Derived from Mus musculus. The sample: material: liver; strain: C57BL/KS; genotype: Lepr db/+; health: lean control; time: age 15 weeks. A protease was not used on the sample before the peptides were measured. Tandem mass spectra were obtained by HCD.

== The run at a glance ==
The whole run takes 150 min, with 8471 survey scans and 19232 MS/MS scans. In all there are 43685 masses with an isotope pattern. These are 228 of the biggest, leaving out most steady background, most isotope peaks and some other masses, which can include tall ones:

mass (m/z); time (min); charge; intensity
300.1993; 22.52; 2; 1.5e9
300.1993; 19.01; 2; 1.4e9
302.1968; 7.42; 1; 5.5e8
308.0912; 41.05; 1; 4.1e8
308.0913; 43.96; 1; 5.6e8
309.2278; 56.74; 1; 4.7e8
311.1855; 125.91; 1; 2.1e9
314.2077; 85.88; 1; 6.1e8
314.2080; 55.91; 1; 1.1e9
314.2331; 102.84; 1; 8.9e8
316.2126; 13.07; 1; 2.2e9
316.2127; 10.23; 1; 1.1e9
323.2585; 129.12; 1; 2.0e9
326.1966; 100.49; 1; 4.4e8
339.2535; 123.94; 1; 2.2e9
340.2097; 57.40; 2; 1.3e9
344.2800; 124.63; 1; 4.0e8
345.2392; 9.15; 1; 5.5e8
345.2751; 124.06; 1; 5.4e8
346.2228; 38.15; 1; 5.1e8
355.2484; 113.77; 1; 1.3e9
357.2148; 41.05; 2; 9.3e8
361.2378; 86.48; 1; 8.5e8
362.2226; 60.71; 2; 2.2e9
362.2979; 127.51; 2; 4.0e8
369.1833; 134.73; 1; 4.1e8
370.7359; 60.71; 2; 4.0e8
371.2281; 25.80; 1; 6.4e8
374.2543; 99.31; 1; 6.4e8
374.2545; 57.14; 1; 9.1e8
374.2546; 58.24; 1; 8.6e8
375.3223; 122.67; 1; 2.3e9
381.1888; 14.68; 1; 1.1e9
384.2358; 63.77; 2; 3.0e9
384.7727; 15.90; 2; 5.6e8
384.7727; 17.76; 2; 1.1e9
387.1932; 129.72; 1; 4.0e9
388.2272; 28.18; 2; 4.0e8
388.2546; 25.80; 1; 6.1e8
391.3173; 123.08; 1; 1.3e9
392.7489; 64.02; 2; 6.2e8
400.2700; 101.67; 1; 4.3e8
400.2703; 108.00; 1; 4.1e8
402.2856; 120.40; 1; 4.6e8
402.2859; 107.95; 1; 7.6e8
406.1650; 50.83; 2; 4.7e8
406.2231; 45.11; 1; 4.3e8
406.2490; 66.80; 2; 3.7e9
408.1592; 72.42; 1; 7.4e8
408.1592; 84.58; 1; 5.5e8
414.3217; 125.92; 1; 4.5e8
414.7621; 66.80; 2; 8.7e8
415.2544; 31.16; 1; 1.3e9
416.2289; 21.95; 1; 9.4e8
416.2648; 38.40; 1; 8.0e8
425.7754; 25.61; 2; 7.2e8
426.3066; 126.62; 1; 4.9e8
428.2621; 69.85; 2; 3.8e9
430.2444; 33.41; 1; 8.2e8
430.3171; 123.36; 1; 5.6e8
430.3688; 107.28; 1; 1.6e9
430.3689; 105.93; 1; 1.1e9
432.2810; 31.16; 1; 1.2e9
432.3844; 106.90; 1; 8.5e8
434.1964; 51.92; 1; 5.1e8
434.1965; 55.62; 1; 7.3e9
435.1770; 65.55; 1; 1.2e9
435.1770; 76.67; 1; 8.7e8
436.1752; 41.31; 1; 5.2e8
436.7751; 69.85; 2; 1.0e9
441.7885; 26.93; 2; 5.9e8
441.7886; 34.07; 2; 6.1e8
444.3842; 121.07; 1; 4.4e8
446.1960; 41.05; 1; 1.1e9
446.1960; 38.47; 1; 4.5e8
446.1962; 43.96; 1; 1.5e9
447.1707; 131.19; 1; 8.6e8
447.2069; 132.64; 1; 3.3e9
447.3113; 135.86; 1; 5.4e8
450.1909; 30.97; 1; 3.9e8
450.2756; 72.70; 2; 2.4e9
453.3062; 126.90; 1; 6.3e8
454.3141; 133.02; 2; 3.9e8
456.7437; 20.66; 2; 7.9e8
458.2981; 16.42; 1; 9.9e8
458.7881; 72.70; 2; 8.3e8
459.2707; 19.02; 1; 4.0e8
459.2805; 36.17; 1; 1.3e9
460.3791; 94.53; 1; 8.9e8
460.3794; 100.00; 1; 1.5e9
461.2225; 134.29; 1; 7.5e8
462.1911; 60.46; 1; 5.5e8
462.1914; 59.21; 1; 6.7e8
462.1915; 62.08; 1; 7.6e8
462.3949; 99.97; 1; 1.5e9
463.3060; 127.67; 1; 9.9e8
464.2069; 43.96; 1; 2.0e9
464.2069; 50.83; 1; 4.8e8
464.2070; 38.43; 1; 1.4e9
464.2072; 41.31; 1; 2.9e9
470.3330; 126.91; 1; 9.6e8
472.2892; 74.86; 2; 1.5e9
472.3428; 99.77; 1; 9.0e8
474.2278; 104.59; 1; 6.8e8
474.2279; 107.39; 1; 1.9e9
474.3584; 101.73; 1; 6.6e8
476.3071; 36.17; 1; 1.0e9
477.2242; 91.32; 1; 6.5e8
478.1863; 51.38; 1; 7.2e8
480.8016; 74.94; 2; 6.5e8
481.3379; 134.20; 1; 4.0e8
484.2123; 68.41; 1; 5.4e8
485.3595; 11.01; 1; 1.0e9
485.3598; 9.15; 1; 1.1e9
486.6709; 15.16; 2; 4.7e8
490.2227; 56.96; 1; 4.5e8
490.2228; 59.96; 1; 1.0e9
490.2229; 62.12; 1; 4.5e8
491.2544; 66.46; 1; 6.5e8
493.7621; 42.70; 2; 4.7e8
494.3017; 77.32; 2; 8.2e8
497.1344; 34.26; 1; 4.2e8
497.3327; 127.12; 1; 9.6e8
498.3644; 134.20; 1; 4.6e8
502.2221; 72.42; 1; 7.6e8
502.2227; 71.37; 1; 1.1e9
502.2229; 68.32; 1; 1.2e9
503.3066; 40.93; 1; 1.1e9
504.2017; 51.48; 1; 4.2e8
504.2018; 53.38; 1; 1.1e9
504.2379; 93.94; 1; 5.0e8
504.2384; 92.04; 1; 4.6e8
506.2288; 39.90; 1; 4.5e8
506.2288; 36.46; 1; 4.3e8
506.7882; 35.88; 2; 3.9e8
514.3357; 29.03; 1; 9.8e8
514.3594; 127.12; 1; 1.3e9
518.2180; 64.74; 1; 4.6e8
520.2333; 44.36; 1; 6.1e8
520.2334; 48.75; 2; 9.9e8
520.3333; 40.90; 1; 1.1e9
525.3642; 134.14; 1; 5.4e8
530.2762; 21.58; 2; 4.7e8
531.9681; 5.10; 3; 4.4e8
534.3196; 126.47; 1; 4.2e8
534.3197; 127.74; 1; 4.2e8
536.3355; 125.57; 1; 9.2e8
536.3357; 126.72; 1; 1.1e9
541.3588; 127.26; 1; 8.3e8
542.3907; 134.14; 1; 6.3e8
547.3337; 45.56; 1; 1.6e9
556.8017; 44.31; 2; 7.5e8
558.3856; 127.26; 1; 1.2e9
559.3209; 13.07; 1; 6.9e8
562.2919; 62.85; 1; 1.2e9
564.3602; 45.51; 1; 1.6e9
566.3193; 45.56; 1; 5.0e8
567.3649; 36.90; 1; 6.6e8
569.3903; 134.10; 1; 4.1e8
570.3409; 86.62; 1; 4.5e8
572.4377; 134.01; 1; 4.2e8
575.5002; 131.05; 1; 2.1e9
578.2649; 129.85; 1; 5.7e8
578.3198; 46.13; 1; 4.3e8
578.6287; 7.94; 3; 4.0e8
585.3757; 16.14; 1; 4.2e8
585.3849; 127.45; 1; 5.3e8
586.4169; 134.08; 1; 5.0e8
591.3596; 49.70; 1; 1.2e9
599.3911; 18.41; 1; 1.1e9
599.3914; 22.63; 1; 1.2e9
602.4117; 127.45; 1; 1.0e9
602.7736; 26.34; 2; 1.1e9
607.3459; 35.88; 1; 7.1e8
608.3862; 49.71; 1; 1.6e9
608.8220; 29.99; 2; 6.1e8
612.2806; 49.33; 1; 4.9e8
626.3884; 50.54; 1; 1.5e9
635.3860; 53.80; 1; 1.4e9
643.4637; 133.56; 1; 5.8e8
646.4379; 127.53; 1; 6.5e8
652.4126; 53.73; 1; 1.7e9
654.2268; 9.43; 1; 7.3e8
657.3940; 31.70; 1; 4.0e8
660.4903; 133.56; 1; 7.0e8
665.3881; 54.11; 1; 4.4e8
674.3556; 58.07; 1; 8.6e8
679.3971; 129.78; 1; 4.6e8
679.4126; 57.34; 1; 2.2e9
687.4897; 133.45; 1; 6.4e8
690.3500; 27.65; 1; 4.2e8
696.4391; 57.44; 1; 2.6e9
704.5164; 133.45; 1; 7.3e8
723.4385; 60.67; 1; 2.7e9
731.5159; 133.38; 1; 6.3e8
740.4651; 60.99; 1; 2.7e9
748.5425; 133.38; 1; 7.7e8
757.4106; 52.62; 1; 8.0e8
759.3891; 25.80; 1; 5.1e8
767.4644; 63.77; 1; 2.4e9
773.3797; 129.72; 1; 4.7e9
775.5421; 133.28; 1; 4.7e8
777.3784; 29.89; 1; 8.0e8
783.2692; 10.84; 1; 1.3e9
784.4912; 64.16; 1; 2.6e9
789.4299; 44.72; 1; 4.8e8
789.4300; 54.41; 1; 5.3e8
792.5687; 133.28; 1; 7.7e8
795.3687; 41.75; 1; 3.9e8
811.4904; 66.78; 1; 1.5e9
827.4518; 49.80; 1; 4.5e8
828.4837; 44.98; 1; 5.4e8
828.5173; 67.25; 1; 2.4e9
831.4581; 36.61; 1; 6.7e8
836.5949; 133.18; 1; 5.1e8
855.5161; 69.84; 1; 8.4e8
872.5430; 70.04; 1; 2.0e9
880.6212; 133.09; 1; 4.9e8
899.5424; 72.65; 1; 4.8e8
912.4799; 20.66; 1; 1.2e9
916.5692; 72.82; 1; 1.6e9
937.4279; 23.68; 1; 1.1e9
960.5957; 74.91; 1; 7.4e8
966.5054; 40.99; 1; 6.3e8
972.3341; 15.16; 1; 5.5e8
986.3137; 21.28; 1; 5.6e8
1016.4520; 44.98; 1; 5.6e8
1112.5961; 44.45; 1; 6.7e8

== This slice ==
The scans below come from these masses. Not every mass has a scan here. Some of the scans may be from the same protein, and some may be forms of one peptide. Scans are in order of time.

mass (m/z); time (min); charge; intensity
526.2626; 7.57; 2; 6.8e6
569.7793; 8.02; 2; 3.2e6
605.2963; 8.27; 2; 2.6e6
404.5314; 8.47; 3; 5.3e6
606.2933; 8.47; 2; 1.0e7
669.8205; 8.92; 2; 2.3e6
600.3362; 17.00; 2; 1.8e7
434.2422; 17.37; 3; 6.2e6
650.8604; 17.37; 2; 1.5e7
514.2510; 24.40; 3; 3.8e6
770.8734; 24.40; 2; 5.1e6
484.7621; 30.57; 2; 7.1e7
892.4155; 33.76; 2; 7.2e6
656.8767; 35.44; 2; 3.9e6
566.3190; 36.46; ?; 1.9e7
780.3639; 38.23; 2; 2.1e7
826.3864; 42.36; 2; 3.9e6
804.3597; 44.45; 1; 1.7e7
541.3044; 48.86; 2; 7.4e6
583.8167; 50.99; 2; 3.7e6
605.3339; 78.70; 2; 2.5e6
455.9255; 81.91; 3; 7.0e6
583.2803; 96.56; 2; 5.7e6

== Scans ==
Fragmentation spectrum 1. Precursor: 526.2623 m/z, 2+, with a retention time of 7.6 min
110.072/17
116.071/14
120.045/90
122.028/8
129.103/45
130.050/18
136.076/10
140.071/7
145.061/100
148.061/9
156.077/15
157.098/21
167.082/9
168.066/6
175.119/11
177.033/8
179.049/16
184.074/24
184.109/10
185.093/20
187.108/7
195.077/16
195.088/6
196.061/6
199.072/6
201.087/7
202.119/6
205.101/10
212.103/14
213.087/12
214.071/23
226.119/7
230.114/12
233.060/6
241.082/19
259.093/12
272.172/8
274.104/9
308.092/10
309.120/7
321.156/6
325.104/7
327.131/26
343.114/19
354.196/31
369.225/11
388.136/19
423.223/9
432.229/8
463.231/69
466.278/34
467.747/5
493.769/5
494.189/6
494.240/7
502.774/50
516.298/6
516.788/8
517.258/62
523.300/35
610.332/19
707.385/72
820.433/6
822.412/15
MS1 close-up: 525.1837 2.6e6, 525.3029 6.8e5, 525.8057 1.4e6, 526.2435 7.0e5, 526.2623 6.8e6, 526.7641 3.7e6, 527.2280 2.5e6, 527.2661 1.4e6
Suggested sequence: QTDPSGPPPR, probability 0.99
Protein: Reticulophagy regulator 3 (Retreg3, Q9CQV4)
Peak assignments: y1 175.119, a2 202.119, b2-H2O 212.103, b2-NH3 213.087, b2 230.114, y2 272.172, b3-H2O 327.131, y7^2 354.196, y3 369.225, y4 466.278, p-H2O^2 517.258, y5 523.300, y6 610.332, y7 707.385, y8 822.412

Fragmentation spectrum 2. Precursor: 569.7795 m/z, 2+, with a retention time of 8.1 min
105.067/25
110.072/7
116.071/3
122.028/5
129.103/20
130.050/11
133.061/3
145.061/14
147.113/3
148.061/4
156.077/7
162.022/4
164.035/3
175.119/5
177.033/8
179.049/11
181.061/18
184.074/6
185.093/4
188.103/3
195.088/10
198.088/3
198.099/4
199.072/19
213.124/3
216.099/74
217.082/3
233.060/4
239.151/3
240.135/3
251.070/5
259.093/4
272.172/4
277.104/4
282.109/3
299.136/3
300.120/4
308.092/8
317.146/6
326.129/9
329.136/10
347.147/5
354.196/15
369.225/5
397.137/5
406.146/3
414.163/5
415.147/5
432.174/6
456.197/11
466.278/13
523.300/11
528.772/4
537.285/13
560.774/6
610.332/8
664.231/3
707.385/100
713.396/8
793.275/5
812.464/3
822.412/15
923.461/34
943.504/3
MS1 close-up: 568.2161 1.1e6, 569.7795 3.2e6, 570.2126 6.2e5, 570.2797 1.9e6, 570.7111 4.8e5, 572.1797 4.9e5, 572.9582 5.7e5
Relative to scan 1, the neutral mass is about 87.03 Da heavier. Recurring here: that scan's y2, y3, y4, y5, y6, y7, y7^2 and y8. Moved by the same mass: that scan's b2 to 317.146 (b3 here).
Suggested sequence: SQTDPSGPPPR, probability 0.99
Protein: Reticulophagy regulator 3 (Retreg3, Q9CQV4)
Peak assignments: internal SG 145.061, y1 175.119, internal PS 185.093, a2 188.103, b2-H2O 198.088, b2-NH3 199.072, b2 216.099, internal TD 217.082, y2 272.172, b3-H2O 299.136, b3-NH3 300.120, b3 317.146, y7^2 354.196, y3 369.225, b4-H2O 414.163, b4-NH3 415.147, b4 432.174, y4 466.278, y5 523.300, p-H2O^2 560.774, y6 610.332, y7 707.385, y8 822.412, y9 923.461

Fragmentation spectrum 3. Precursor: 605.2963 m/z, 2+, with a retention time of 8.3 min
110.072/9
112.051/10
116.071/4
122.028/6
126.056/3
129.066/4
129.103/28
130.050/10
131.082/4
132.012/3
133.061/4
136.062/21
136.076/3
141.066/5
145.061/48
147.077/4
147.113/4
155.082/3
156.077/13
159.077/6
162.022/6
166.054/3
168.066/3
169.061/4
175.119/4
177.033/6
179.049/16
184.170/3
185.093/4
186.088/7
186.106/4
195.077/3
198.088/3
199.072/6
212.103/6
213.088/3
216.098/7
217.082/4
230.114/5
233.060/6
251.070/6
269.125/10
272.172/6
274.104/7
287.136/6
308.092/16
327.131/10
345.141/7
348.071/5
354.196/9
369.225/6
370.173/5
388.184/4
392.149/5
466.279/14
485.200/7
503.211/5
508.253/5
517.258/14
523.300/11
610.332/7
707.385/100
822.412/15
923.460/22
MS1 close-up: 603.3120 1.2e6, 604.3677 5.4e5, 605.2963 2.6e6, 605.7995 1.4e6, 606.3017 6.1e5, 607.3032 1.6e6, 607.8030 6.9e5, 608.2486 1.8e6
Against scan 2, this peptide measures about 71.03 Da heavier. Shared peaks include that scan's y3, y4, y5, y6, y7, y7^2, y8 and y9. Shifted by that mass: that scan's b2 to 287.136 (b3 here), b3 to 388.184 (b4 here), b4 to 503.211 (b5 here).
Suggested sequence: ASQTDPSGPPPR, probability 0.99
Protein: Reticulophagy regulator 3 (Retreg3, Q9CQV4)
Peak assignments: a2 131.082, b2-H2O 141.066, internal SG 145.061, internal GP 155.082, b2 159.077, y1 175.119, internal PS 185.093, internal SQ-H2O 198.088, internal TD-H2O 199.072, internal QT-H2O 212.103, internal DP 213.088, internal SQ 216.098, internal TD 217.082, internal QT 230.114, b3-H2O 269.125, y2 272.172, b3 287.136, internal QTD-H2O 327.131, internal QTD 345.141, y7^2 354.196, y3 369.225, b4-H2O 370.173, b4 388.184, y4 466.279, b5-H2O 485.200, b5 503.211, y10-H2O^2 517.258, y5 523.300, y6 610.332, y7 707.385, y8 822.412, y9 923.460

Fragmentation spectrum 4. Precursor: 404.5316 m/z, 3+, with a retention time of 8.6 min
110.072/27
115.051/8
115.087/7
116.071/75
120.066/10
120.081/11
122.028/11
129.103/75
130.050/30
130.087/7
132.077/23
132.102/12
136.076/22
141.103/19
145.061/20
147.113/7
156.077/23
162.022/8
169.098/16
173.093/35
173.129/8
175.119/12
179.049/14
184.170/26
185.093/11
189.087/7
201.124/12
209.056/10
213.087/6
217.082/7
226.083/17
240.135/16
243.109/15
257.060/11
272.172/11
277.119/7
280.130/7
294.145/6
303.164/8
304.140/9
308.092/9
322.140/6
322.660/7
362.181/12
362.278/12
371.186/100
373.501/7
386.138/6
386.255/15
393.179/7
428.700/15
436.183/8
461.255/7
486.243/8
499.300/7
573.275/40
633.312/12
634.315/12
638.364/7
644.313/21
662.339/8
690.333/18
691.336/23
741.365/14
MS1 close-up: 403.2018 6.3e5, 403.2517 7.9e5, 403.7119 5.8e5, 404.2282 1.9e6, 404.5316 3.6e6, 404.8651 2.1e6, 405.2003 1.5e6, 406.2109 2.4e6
Suggested sequence: NQLDPASSRSH, probability 0.95
Protein: Reticulophagy regulator 3 (Retreg3, Q9CQV4)
Peak assignments: H immonium 110.072, y1 156.077, b2-NH3 226.083, b2 243.109, y6^2 322.660, y7-H2O^2 362.181, y7^2 371.186, y8^2 428.700, y4 486.243, y5 573.275, y6 644.313, y7 741.365

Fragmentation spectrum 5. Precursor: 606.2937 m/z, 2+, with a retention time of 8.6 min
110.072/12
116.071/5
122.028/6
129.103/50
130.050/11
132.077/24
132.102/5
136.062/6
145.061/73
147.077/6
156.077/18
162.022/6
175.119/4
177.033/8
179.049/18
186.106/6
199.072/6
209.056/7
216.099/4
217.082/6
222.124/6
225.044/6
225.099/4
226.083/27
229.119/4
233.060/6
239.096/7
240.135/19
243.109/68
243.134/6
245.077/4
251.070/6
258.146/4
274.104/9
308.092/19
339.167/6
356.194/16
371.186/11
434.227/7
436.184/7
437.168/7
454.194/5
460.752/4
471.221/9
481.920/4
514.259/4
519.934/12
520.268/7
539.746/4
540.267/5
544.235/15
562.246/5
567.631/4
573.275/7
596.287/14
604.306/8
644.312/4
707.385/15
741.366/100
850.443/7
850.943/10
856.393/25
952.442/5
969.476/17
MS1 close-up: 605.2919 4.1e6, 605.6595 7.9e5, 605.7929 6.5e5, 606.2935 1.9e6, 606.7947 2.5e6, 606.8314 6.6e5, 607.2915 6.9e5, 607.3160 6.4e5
The same neutral mass as scan 4, at another charge and at about the same time. The peaks in common include that scan's b2, y1, y5, y6, y7 and y7^2.
Suggested sequence: NQLDPASSRSH, probability 0.99
Protein: Reticulophagy regulator 3 (Retreg3, Q9CQV4)
Peak assignments: H immonium 110.072, y1 156.077, b2-H2O 225.099, b2-NH3 226.083, internal LD 229.119, b2 243.109, b3-NH3 339.167, b3 356.194, y7^2 371.186, b4-NH3 454.194, b4 471.221, y10-H2O^2 540.267, y5 573.275, y6 644.312, y7 741.366, y8 856.393, b9-NH3 952.442, b9 969.476

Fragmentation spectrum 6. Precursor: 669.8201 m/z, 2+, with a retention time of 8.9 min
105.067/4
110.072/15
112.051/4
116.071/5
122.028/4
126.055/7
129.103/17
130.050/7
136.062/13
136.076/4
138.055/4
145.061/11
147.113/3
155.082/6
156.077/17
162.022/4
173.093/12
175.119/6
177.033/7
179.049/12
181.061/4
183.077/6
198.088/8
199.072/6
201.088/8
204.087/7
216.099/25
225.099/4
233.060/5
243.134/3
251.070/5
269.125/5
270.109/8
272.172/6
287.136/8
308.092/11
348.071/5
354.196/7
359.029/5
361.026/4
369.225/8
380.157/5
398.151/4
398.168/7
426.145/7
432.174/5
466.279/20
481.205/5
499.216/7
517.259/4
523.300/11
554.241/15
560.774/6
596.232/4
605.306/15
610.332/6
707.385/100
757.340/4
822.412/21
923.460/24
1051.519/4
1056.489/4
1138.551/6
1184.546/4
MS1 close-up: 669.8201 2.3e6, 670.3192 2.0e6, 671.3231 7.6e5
Compared with scan 3, the neutral mass is about 129.05 Da heavier. Shared peaks include that scan's y3, y4, y5, y6, y7, y7^2, y8 and y9.
Suggested sequence: EASQTDPSGPPPR, probability 0.99
Protein: Reticulophagy regulator 3 (Retreg3, Q9CQV4)
Peak assignments: internal SG 145.061, internal GP 155.082, a2 173.093, y1 175.119, b2-H2O 183.077, internal SQ-H2O 198.088, b2 201.088, internal SQ 216.099, internal ASQ-H2O 269.125, b3-H2O 270.109, y2 272.172, internal ASQ 287.136, y7^2 354.196, y3 369.225, b4-H2O 398.168, internal SQTD 432.174, y4 466.279, b5-H2O 499.216, y10-H2O^2 517.259, y5 523.300, y11-H2O^2 560.774, y6 610.332, y7 707.385, y8 822.412, y9 923.460, y10 1051.519, y11 1138.551

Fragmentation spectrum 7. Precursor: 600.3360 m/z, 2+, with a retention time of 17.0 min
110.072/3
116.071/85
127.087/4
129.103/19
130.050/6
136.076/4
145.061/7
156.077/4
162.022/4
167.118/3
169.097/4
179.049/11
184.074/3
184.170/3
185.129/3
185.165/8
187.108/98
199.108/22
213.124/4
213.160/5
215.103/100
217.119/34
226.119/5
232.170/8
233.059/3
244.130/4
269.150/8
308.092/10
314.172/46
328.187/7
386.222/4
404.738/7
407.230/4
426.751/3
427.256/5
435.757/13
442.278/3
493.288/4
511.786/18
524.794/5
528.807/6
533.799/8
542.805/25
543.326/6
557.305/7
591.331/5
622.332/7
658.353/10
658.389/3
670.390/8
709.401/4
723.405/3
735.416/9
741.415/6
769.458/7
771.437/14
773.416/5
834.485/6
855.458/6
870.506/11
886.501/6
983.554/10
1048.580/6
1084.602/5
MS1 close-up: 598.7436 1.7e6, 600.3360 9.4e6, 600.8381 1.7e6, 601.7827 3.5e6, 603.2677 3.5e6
Suggested sequence: DVVLDKANKTP, probability 0.99
Protein: Eukaryotic translation initiation factor 4 gamma 1 (Eif4g1, Q6NZJ6)
Peak assignments: y1 116.071, internal VL-CO 185.165, a2 187.108, y2-H2O 199.108, internal VL 213.160, b2 215.103, y2 217.119, internal DK 244.130, b3 314.172, y3-NH3 328.187, b4 427.256, internal KANK 442.278, y9^2 493.288, b10-H2O^2 533.799, b10^2 542.805, p-H2O^2 591.331, y6 658.389, b7-H2O 723.405, b7 741.415, y7 773.416, b8 855.458, y8 886.501, b9 983.554, b10 1084.602

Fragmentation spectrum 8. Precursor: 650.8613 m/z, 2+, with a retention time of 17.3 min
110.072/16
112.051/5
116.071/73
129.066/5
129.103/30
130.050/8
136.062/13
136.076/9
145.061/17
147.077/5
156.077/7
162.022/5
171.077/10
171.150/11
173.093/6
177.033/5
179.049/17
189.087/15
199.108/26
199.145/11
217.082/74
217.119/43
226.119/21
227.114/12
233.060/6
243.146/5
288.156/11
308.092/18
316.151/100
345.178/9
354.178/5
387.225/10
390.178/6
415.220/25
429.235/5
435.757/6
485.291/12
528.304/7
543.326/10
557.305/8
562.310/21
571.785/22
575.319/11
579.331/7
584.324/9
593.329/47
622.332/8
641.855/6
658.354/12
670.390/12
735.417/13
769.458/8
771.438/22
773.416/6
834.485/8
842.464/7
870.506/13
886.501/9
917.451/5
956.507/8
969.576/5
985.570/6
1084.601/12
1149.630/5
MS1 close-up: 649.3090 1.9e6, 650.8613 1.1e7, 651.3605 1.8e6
Against scan 7, the neutral mass is about 101.05 Da heavier. Shared peaks include that scan's y1, y2, y7 and y8. Shifted by that mass: scan 7's b2 to 316.151 (b3 here), b3 to 415.220 (b4 here), b4 to 528.304 (b5 here), b7 to 842.464 (b8 here), b8 to 956.507 (b9 here).
Suggested sequence: TDVVLDKANKTP, probability 0.99
Protein: Eukaryotic translation initiation factor 4 gamma 1 (Eif4g1, Q6NZJ6)
Peak assignments: y1 116.071, internal VV-CO 171.150, a2 189.087, y2-H2O 199.108, internal VV 199.145, b2 217.082, y2 217.119, internal NK 243.146, a3 288.156, b3 316.151, a4 387.225, b4 415.220, b5 528.304, b11-H2O^2 584.324, b11^2 593.329, p-H2O^2 641.855, y7 773.416, b8 842.464, y8 886.501, b9 956.507, y9 985.570, b10 1084.601

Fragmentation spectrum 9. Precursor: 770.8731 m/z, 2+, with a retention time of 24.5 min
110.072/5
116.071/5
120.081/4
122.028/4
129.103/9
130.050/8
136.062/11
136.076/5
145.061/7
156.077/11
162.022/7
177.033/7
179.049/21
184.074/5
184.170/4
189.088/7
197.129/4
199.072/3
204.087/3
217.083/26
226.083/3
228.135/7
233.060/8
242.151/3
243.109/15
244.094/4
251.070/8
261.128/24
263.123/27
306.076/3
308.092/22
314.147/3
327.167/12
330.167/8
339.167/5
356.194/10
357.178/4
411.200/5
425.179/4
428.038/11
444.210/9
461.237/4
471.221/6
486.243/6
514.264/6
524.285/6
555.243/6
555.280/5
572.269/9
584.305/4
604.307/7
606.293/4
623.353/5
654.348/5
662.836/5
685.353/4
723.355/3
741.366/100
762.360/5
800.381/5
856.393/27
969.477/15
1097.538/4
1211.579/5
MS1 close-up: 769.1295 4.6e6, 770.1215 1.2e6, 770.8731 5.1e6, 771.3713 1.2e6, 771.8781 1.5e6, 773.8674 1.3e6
Relative to scan 4, this peptide measures about 329.16 Da heavier. Shared peaks include scan 4's y1, y4 and y7. Moved by the same mass: scan 4's b2 to 572.269 (b5 here).
Suggested sequence: SELNQLDPASSRSH, probability 0.99
Protein: Reticulophagy regulator 3 (Retreg3, Q9CQV4)
Peak assignments: H immonium 110.072, y1 156.077, a2 189.088, b2-H2O 199.072, b2 217.083, internal LN 228.135, internal QL 242.151, y2 243.109, b3 330.167, internal ELN-H2O 339.167, internal LNQ 356.194, internal ELN 357.178, b4 444.210, internal NQLD 471.221, y4 486.243, b5-NH3 555.243, b5 572.269, y11^2 606.293, y12^2 662.836, b6 685.353, y7-H2O 723.355, y7 741.366, p-NH3^2 762.360, b7 800.381, y8 856.393, y9 969.477, y10 1097.538, y11 1211.579

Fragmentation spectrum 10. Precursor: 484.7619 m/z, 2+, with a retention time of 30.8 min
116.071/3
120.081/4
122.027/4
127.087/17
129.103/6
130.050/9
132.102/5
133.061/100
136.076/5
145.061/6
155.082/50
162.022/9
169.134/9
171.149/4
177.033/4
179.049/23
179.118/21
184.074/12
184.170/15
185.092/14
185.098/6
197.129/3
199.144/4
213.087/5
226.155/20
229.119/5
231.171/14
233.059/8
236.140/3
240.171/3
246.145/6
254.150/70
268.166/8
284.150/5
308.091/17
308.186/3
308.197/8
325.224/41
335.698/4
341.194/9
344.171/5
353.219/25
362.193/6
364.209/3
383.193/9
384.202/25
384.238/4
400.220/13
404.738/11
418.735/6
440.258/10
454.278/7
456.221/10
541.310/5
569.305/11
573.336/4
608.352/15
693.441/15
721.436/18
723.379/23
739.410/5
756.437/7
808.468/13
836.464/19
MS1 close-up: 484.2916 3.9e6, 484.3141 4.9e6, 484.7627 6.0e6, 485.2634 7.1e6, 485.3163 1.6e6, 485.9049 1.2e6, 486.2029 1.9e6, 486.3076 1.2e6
Suggested sequence: DPSRLPGIN, probability 0.99
Protein: Eukaryotic translation initiation factor 4 gamma 1 (Eif4g1, Q6NZJ6)
Peak assignments: y1 133.061, a2 185.092, b2 213.087, y2-NH3 229.119, y2 246.145, internal LPG 268.166, internal PSR 341.194, b7^2 362.193, y4-NH3 383.193, y4 400.220, b8^2 418.735, internal PSRL 454.278, b4 456.221, a5 541.310, b5 569.305, internal PSRLPG 608.352, b7 723.379, y7-NH3 739.410, y7 756.437, a8 808.468, b8 836.464

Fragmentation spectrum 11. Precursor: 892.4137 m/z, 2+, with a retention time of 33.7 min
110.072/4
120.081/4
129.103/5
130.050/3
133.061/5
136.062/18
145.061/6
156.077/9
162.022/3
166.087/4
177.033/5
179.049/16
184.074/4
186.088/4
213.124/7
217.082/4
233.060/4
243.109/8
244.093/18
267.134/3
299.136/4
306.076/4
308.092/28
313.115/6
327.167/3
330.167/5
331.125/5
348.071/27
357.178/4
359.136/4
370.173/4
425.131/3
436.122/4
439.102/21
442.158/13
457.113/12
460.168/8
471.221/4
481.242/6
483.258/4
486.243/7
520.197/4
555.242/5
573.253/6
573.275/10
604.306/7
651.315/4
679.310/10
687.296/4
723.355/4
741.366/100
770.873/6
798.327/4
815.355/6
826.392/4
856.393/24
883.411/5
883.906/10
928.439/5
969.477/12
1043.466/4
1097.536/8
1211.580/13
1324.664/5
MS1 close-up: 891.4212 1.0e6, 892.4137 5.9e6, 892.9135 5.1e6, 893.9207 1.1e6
Against scan 9, the neutral mass is about 243.08 Da heavier. Recurring here: that scan's y1, y2, y4, y7, y8, y9, y10 and y11. Shifted by that mass: that scan's b2 to 460.168 (b4 here), b3 to 573.253 (b5 here), b4 to 687.296 (b6 here), b5 to 815.355 (b7 here), b6 to 928.439 (b8 here).
Suggested sequence: DQSELNQLDPASSRSH, probability 0.99
Protein: Reticulophagy regulator 3 (Retreg3, Q9CQV4)
Peak assignments: H immonium 110.072, y1 156.077, internal SE 217.082, y2 243.109, b2 244.093, b3-H2O 313.115, internal SEL 330.167, b3 331.125, internal ELN 357.178, b4-H2O 442.158, b4 460.168, internal NQLD 471.221, y4 486.243, b5-H2O 555.242, b5 573.253, y5 573.275, b6 687.296, y7-H2O 723.355, y7 741.366, y14^2 770.873, b7-NH3 798.327, b7 815.355, y15-NH3^2 826.392, y8 856.393, p-H2O^2 883.411, p-NH3^2 883.906, b8 928.439, y9 969.477, b9 1043.466, y10 1097.536, y11 1211.580, y12 1324.664

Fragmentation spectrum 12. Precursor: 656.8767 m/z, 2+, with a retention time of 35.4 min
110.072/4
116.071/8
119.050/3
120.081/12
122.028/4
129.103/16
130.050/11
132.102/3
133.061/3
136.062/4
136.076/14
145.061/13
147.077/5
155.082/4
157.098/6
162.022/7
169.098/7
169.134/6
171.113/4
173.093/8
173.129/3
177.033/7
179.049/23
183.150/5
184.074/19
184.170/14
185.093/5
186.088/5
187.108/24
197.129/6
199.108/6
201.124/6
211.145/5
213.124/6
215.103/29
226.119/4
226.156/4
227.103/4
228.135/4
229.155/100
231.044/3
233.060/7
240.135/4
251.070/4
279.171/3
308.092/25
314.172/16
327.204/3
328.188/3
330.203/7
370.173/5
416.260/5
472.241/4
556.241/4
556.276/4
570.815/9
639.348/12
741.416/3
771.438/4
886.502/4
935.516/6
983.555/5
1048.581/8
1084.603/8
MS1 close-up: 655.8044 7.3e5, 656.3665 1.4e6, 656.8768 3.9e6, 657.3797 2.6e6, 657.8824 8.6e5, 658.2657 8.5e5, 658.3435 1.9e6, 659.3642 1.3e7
Relative to scan 7, this peptide measures about 113.08 Da heavier. Shared peaks include that scan's b2, b3, b7, b9 and b10. Moved by the same mass: that scan's y1 to 229.155 (y2 here), y2 to 330.203 (y3 here), y7 to 886.502 (y8 here).
Suggested sequence: DVVLDKANKTPL, probability 0.99
Protein: Eukaryotic translation initiation factor 4 gamma 1 (Eif4g1, Q6NZJ6)
Peak assignments: y1 132.102, a2 187.108, y2-H2O 211.145, b2 215.103, y2 229.155, b3 314.172, internal KTP 327.204, internal VLD 328.188, y3 330.203, b7 741.416, y8 886.502, b9 983.555, b10 1084.603

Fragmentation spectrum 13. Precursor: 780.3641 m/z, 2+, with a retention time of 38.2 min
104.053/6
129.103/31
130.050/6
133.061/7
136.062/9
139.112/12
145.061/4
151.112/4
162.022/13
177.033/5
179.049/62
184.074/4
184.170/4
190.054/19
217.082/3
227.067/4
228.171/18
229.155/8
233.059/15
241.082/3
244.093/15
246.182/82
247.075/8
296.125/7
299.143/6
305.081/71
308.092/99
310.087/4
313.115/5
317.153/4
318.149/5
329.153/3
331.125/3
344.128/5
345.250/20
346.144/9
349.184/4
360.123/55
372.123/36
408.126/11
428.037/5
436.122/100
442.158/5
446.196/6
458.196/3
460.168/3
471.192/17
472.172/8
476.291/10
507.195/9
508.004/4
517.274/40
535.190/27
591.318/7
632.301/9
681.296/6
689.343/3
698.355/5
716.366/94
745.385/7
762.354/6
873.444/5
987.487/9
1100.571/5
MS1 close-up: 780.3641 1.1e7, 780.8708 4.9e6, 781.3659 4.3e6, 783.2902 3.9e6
Compared with scan 11, the neutral mass is about 224.10 Da lighter. Recurring here: that scan's b2, b3 and b4. Shifted by that mass: that scan's y5 to 349.184 (y3 here), y7 to 517.274 (y5 here), y8 to 632.301 (y6 here), y9 to 745.385 (y7 here), y10 to 873.444 (y8 here).
Suggested sequence: DQSELNQLDPASSR, probability 0.90
Protein: Reticulophagy regulator 3 (Retreg3, Q9CQV4)
Peak assignments: b2-NH3 227.067, b2 244.093, b3-H2O 313.115, b3 331.125, y3 349.184, b4-H2O 442.158, b4 460.168, y5 517.274, y6 632.301, y7 745.385, y8 873.444, y9 987.487, y10 1100.571

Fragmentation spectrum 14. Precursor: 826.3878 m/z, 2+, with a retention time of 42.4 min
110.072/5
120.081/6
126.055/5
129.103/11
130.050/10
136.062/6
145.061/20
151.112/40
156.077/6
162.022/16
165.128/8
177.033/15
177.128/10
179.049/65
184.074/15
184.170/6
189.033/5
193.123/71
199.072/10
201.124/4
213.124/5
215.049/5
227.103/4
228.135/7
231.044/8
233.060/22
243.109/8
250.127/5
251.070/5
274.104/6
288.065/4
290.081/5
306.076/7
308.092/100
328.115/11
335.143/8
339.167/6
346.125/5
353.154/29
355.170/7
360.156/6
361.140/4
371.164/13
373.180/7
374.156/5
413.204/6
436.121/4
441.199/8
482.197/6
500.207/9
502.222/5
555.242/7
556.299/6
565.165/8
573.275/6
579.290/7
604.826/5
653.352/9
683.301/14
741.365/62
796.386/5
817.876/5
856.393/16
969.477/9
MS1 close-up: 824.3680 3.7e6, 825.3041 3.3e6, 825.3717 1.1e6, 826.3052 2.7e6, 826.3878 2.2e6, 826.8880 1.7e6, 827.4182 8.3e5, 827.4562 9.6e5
Against scan 9, the neutral mass is about 111.03 Da heavier. Recurring here: that scan's y1, y2, y7, y8 and y9. Shifted by that mass: scan 9's b2 to 328.115 (b3 here), b3 to 441.199 (b4 here), b4 to 555.242 (b5 here), b5 to 683.301 (b6 here), b6 to 796.386 (b7 here).
Suggested sequence: (-17.03)-QSELNQLDPASSRSH, probability 0.99
Protein: Reticulophagy regulator 3 (Retreg3, Q9CQV4)
Peak assignments: H immonium 110.072, y1 156.077, b2 199.072, y2 243.109, b3 328.115, a4 413.204, b4 441.199, b5 555.242, y5 573.275, b6 683.301, y7 741.365, b7 796.386, p-NH3^2 817.876, y8 856.393, y9 969.477

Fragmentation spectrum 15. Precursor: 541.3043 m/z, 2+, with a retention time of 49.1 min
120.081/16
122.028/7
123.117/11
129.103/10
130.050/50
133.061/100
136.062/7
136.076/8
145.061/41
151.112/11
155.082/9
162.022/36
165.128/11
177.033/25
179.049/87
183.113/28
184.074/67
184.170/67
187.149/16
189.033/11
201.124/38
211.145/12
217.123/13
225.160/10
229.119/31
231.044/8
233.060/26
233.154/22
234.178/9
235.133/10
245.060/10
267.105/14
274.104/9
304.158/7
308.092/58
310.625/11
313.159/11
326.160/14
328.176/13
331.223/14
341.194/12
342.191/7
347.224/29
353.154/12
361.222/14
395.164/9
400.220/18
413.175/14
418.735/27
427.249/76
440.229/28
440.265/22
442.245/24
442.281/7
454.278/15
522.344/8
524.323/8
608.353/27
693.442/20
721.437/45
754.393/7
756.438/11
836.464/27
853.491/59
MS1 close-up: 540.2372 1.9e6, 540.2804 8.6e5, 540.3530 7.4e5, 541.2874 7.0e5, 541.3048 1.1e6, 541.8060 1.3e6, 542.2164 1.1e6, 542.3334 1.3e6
Compared with scan 10, this peptide measures about 113.08 Da heavier. Recurring here: that scan's y1, y4 and y7. Moved by the same mass, divided by the ion's charge: scan 10's b7 to 836.464 (b8 here), b7^2 to 418.735 (b8^2 here).
Suggested sequence: LDPSRLPGIN, probability 0.99
Protein: Eukaryotic translation initiation factor 4 gamma 1 (Eif4g1, Q6NZJ6)
Peak assignments: y1 133.061, a2 201.124, b2 229.119, internal PSR 341.194, y4 400.220, b8^2 418.735, y8^2 427.249, internal PSRL 454.278, internal PSRLPG 608.353, y7 756.438, b8 836.464, y8 853.491

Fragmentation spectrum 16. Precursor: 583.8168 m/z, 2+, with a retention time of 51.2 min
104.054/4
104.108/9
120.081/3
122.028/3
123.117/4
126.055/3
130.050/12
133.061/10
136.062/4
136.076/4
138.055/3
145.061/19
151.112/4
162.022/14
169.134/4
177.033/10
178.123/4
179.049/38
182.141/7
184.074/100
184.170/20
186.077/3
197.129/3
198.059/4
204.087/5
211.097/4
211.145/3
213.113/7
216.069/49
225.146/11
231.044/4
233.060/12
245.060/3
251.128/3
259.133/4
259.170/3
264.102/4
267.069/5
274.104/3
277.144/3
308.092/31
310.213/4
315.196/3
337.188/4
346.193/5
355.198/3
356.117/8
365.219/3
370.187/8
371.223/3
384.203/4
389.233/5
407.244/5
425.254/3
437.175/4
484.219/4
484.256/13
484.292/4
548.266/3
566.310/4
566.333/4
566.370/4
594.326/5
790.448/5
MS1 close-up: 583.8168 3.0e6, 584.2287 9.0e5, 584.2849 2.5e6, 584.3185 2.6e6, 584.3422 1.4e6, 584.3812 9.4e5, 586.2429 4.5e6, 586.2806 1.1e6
Suggested sequence: PASVAPAPVLMN, probability 0.90
Protein: Eukaryotic translation initiation factor 4 gamma 1 (Eif4g1, Q6NZJ6)
Peak assignments: M immonium 104.054, y1 133.061, y2 264.102, b4-H2O 337.188, b4 355.198, a7 566.333, b7 594.326, b9 790.448

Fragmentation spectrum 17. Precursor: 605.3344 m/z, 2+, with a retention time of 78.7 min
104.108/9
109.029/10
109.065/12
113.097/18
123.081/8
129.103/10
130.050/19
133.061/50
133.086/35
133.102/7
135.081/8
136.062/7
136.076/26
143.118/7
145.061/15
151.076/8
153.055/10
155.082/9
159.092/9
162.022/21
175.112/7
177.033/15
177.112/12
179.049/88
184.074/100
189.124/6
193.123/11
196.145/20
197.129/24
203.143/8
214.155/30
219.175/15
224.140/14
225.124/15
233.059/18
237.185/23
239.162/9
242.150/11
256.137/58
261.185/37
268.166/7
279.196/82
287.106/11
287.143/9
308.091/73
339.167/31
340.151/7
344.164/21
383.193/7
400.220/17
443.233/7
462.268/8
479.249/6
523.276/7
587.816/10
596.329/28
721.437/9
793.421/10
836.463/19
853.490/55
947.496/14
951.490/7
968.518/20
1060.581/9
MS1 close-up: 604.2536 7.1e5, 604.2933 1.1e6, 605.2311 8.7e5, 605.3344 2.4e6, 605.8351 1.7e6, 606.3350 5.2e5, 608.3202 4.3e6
Relative to scan 15, this peptide measures about 128.06 Da heavier. The peaks in common include scan 15's y1, y4 and y8.
Suggested sequence: QLDPSRLPGIN, probability 0.90
Protein: Eukaryotic translation initiation factor 4 gamma 1 (Eif4g1, Q6NZJ6)
Peak assignments: y1 133.061, a2 214.155, b2-H2O 224.140, b2-NH3 225.124, b2 242.150, internal LPG 268.166, b3-H2O 339.167, b3-NH3 340.151, y4-NH3 383.193, y4 400.220, p-H2O^2 596.329, b7-NH3 793.421, y8-NH3 836.463, y8 853.490, b9-NH3 947.496, y9-NH3 951.490, y9 968.518, b10-NH3 1060.581

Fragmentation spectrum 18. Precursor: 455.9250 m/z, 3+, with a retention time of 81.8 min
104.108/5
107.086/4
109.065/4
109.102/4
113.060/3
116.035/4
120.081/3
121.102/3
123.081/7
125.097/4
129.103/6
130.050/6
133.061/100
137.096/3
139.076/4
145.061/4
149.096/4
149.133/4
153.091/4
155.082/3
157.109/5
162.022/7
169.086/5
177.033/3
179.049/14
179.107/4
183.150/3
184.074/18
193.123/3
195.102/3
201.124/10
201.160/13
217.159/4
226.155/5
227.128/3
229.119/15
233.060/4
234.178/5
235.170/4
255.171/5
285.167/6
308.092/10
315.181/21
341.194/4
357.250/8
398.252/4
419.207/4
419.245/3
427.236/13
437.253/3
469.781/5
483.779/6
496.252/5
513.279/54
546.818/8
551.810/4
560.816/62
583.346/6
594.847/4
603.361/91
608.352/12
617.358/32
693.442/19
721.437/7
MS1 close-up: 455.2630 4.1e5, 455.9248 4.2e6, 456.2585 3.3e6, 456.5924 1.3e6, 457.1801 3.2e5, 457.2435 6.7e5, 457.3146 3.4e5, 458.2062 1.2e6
Compared with scan 15, the neutral mass is about 284.16 Da heavier. Recurring here: that scan's y1. Shifted by that mass, divided by the ion's charge: scan 15's b2 to 513.279 (b4 here), b8^2 to 560.816 (b10^2 here).
Suggested sequence: RQLDPSRLPGIN, probability 0.99
Protein: Eukaryotic translation initiation factor 4 gamma 1 (Eif4g1, Q6NZJ6)
Peak assignments: y1-NH3 116.035, y1 133.061, internal PG 155.082, y2-NH3 229.119, b2 285.167, internal PSR 341.194, b3 398.252, b7^2 427.236, b8^2 483.779, b4-NH3 496.252, b4 513.279, b10-H2O^2 551.810, b10^2 560.816, b11-H2O^2 608.352, b11^2 617.358

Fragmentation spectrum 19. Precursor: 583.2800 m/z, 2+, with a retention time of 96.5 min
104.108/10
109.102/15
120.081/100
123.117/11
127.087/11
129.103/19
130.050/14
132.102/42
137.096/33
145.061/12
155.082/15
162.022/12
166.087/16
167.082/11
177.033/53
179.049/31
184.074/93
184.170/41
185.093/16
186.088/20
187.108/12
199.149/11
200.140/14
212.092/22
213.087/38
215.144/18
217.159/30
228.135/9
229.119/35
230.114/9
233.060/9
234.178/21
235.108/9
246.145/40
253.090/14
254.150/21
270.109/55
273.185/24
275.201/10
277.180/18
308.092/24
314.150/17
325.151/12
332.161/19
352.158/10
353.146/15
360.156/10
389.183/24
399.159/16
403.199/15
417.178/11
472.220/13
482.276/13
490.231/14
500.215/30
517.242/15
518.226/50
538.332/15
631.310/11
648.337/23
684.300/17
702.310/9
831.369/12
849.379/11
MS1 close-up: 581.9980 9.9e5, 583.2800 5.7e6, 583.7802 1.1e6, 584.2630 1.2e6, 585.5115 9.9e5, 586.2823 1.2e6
Suggested sequence: GPDFTPSFANL, probability 0.99
Protein: Eukaryotic translation initiation factor 4 gamma 1 (Eif4g1, Q6NZJ6)
Peak assignments: F immonium 120.081, a2 127.087, y1 132.102, b2 155.082, y2-H2O 228.135, y2-NH3 229.119, y2 246.145, b3 270.109, internal PSF-H2O 314.150, internal PSF 332.161, internal PDF 360.156, a4 389.183, internal PSFA 403.199, b4 417.178, a5 490.231, b5-H2O 500.215, internal PSFAN 517.242, b5 518.226, y6-NH3 631.310, y6 648.337, b7-H2O 684.300, b7 702.310, b8-H2O 831.369, b8 849.379

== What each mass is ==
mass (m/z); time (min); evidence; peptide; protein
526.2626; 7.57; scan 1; QTDPSGPPPR; Retreg3
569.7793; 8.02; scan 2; SQTDPSGPPPR; Retreg3
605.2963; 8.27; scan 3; ASQTDPSGPPPR; Retreg3
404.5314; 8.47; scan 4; NQLDPASSRSH; Retreg3
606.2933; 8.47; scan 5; NQLDPASSRSH; Retreg3
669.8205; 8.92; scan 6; EASQTDPSGPPPR; Retreg3
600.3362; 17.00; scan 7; DVVLDKANKTP; Eif4g1
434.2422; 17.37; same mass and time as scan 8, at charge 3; TDVVLDKANKTP; Eif4g1
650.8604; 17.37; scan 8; TDVVLDKANKTP; Eif4g1
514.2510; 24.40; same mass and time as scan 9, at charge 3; SELNQLDPASSRSH; Retreg3
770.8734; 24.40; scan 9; SELNQLDPASSRSH; Retreg3
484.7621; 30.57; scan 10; DPSRLPGIN; Eif4g1
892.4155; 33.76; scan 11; DQSELNQLDPASSRSH; Retreg3
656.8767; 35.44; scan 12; DVVLDKANKTPL; Eif4g1
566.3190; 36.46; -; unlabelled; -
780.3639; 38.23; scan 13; DQSELNQLDPASSR; Retreg3
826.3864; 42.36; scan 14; (-17.03)-QSELNQLDPASSRSH; Retreg3
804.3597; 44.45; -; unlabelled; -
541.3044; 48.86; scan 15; LDPSRLPGIN; Eif4g1
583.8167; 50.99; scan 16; PASVAPAPVLMN; Eif4g1
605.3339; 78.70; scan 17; QLDPSRLPGIN; Eif4g1
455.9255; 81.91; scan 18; RQLDPSRLPGIN; Eif4g1
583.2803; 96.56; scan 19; GPDFTPSFANL; Eif4g1

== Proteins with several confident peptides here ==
- Scans 1, 2, 3, 4, 5, 6, 9, 11, 13 and 14: 9 peptides of Reticulophagy regulator 3 (Retreg3, Q9CQV4). These scans cover residues 412-424 and 451-466 of its 466 residues.
- Scans 7, 8, 10, 12, 15, 16, 17, 18 and 19: 9 peptides of Eukaryotic translation initiation factor 4 gamma 1 (Eif4g1, Q6NZJ6). These scans cover residues 162-173, 641-665 and 667-677 of its 1600 residues.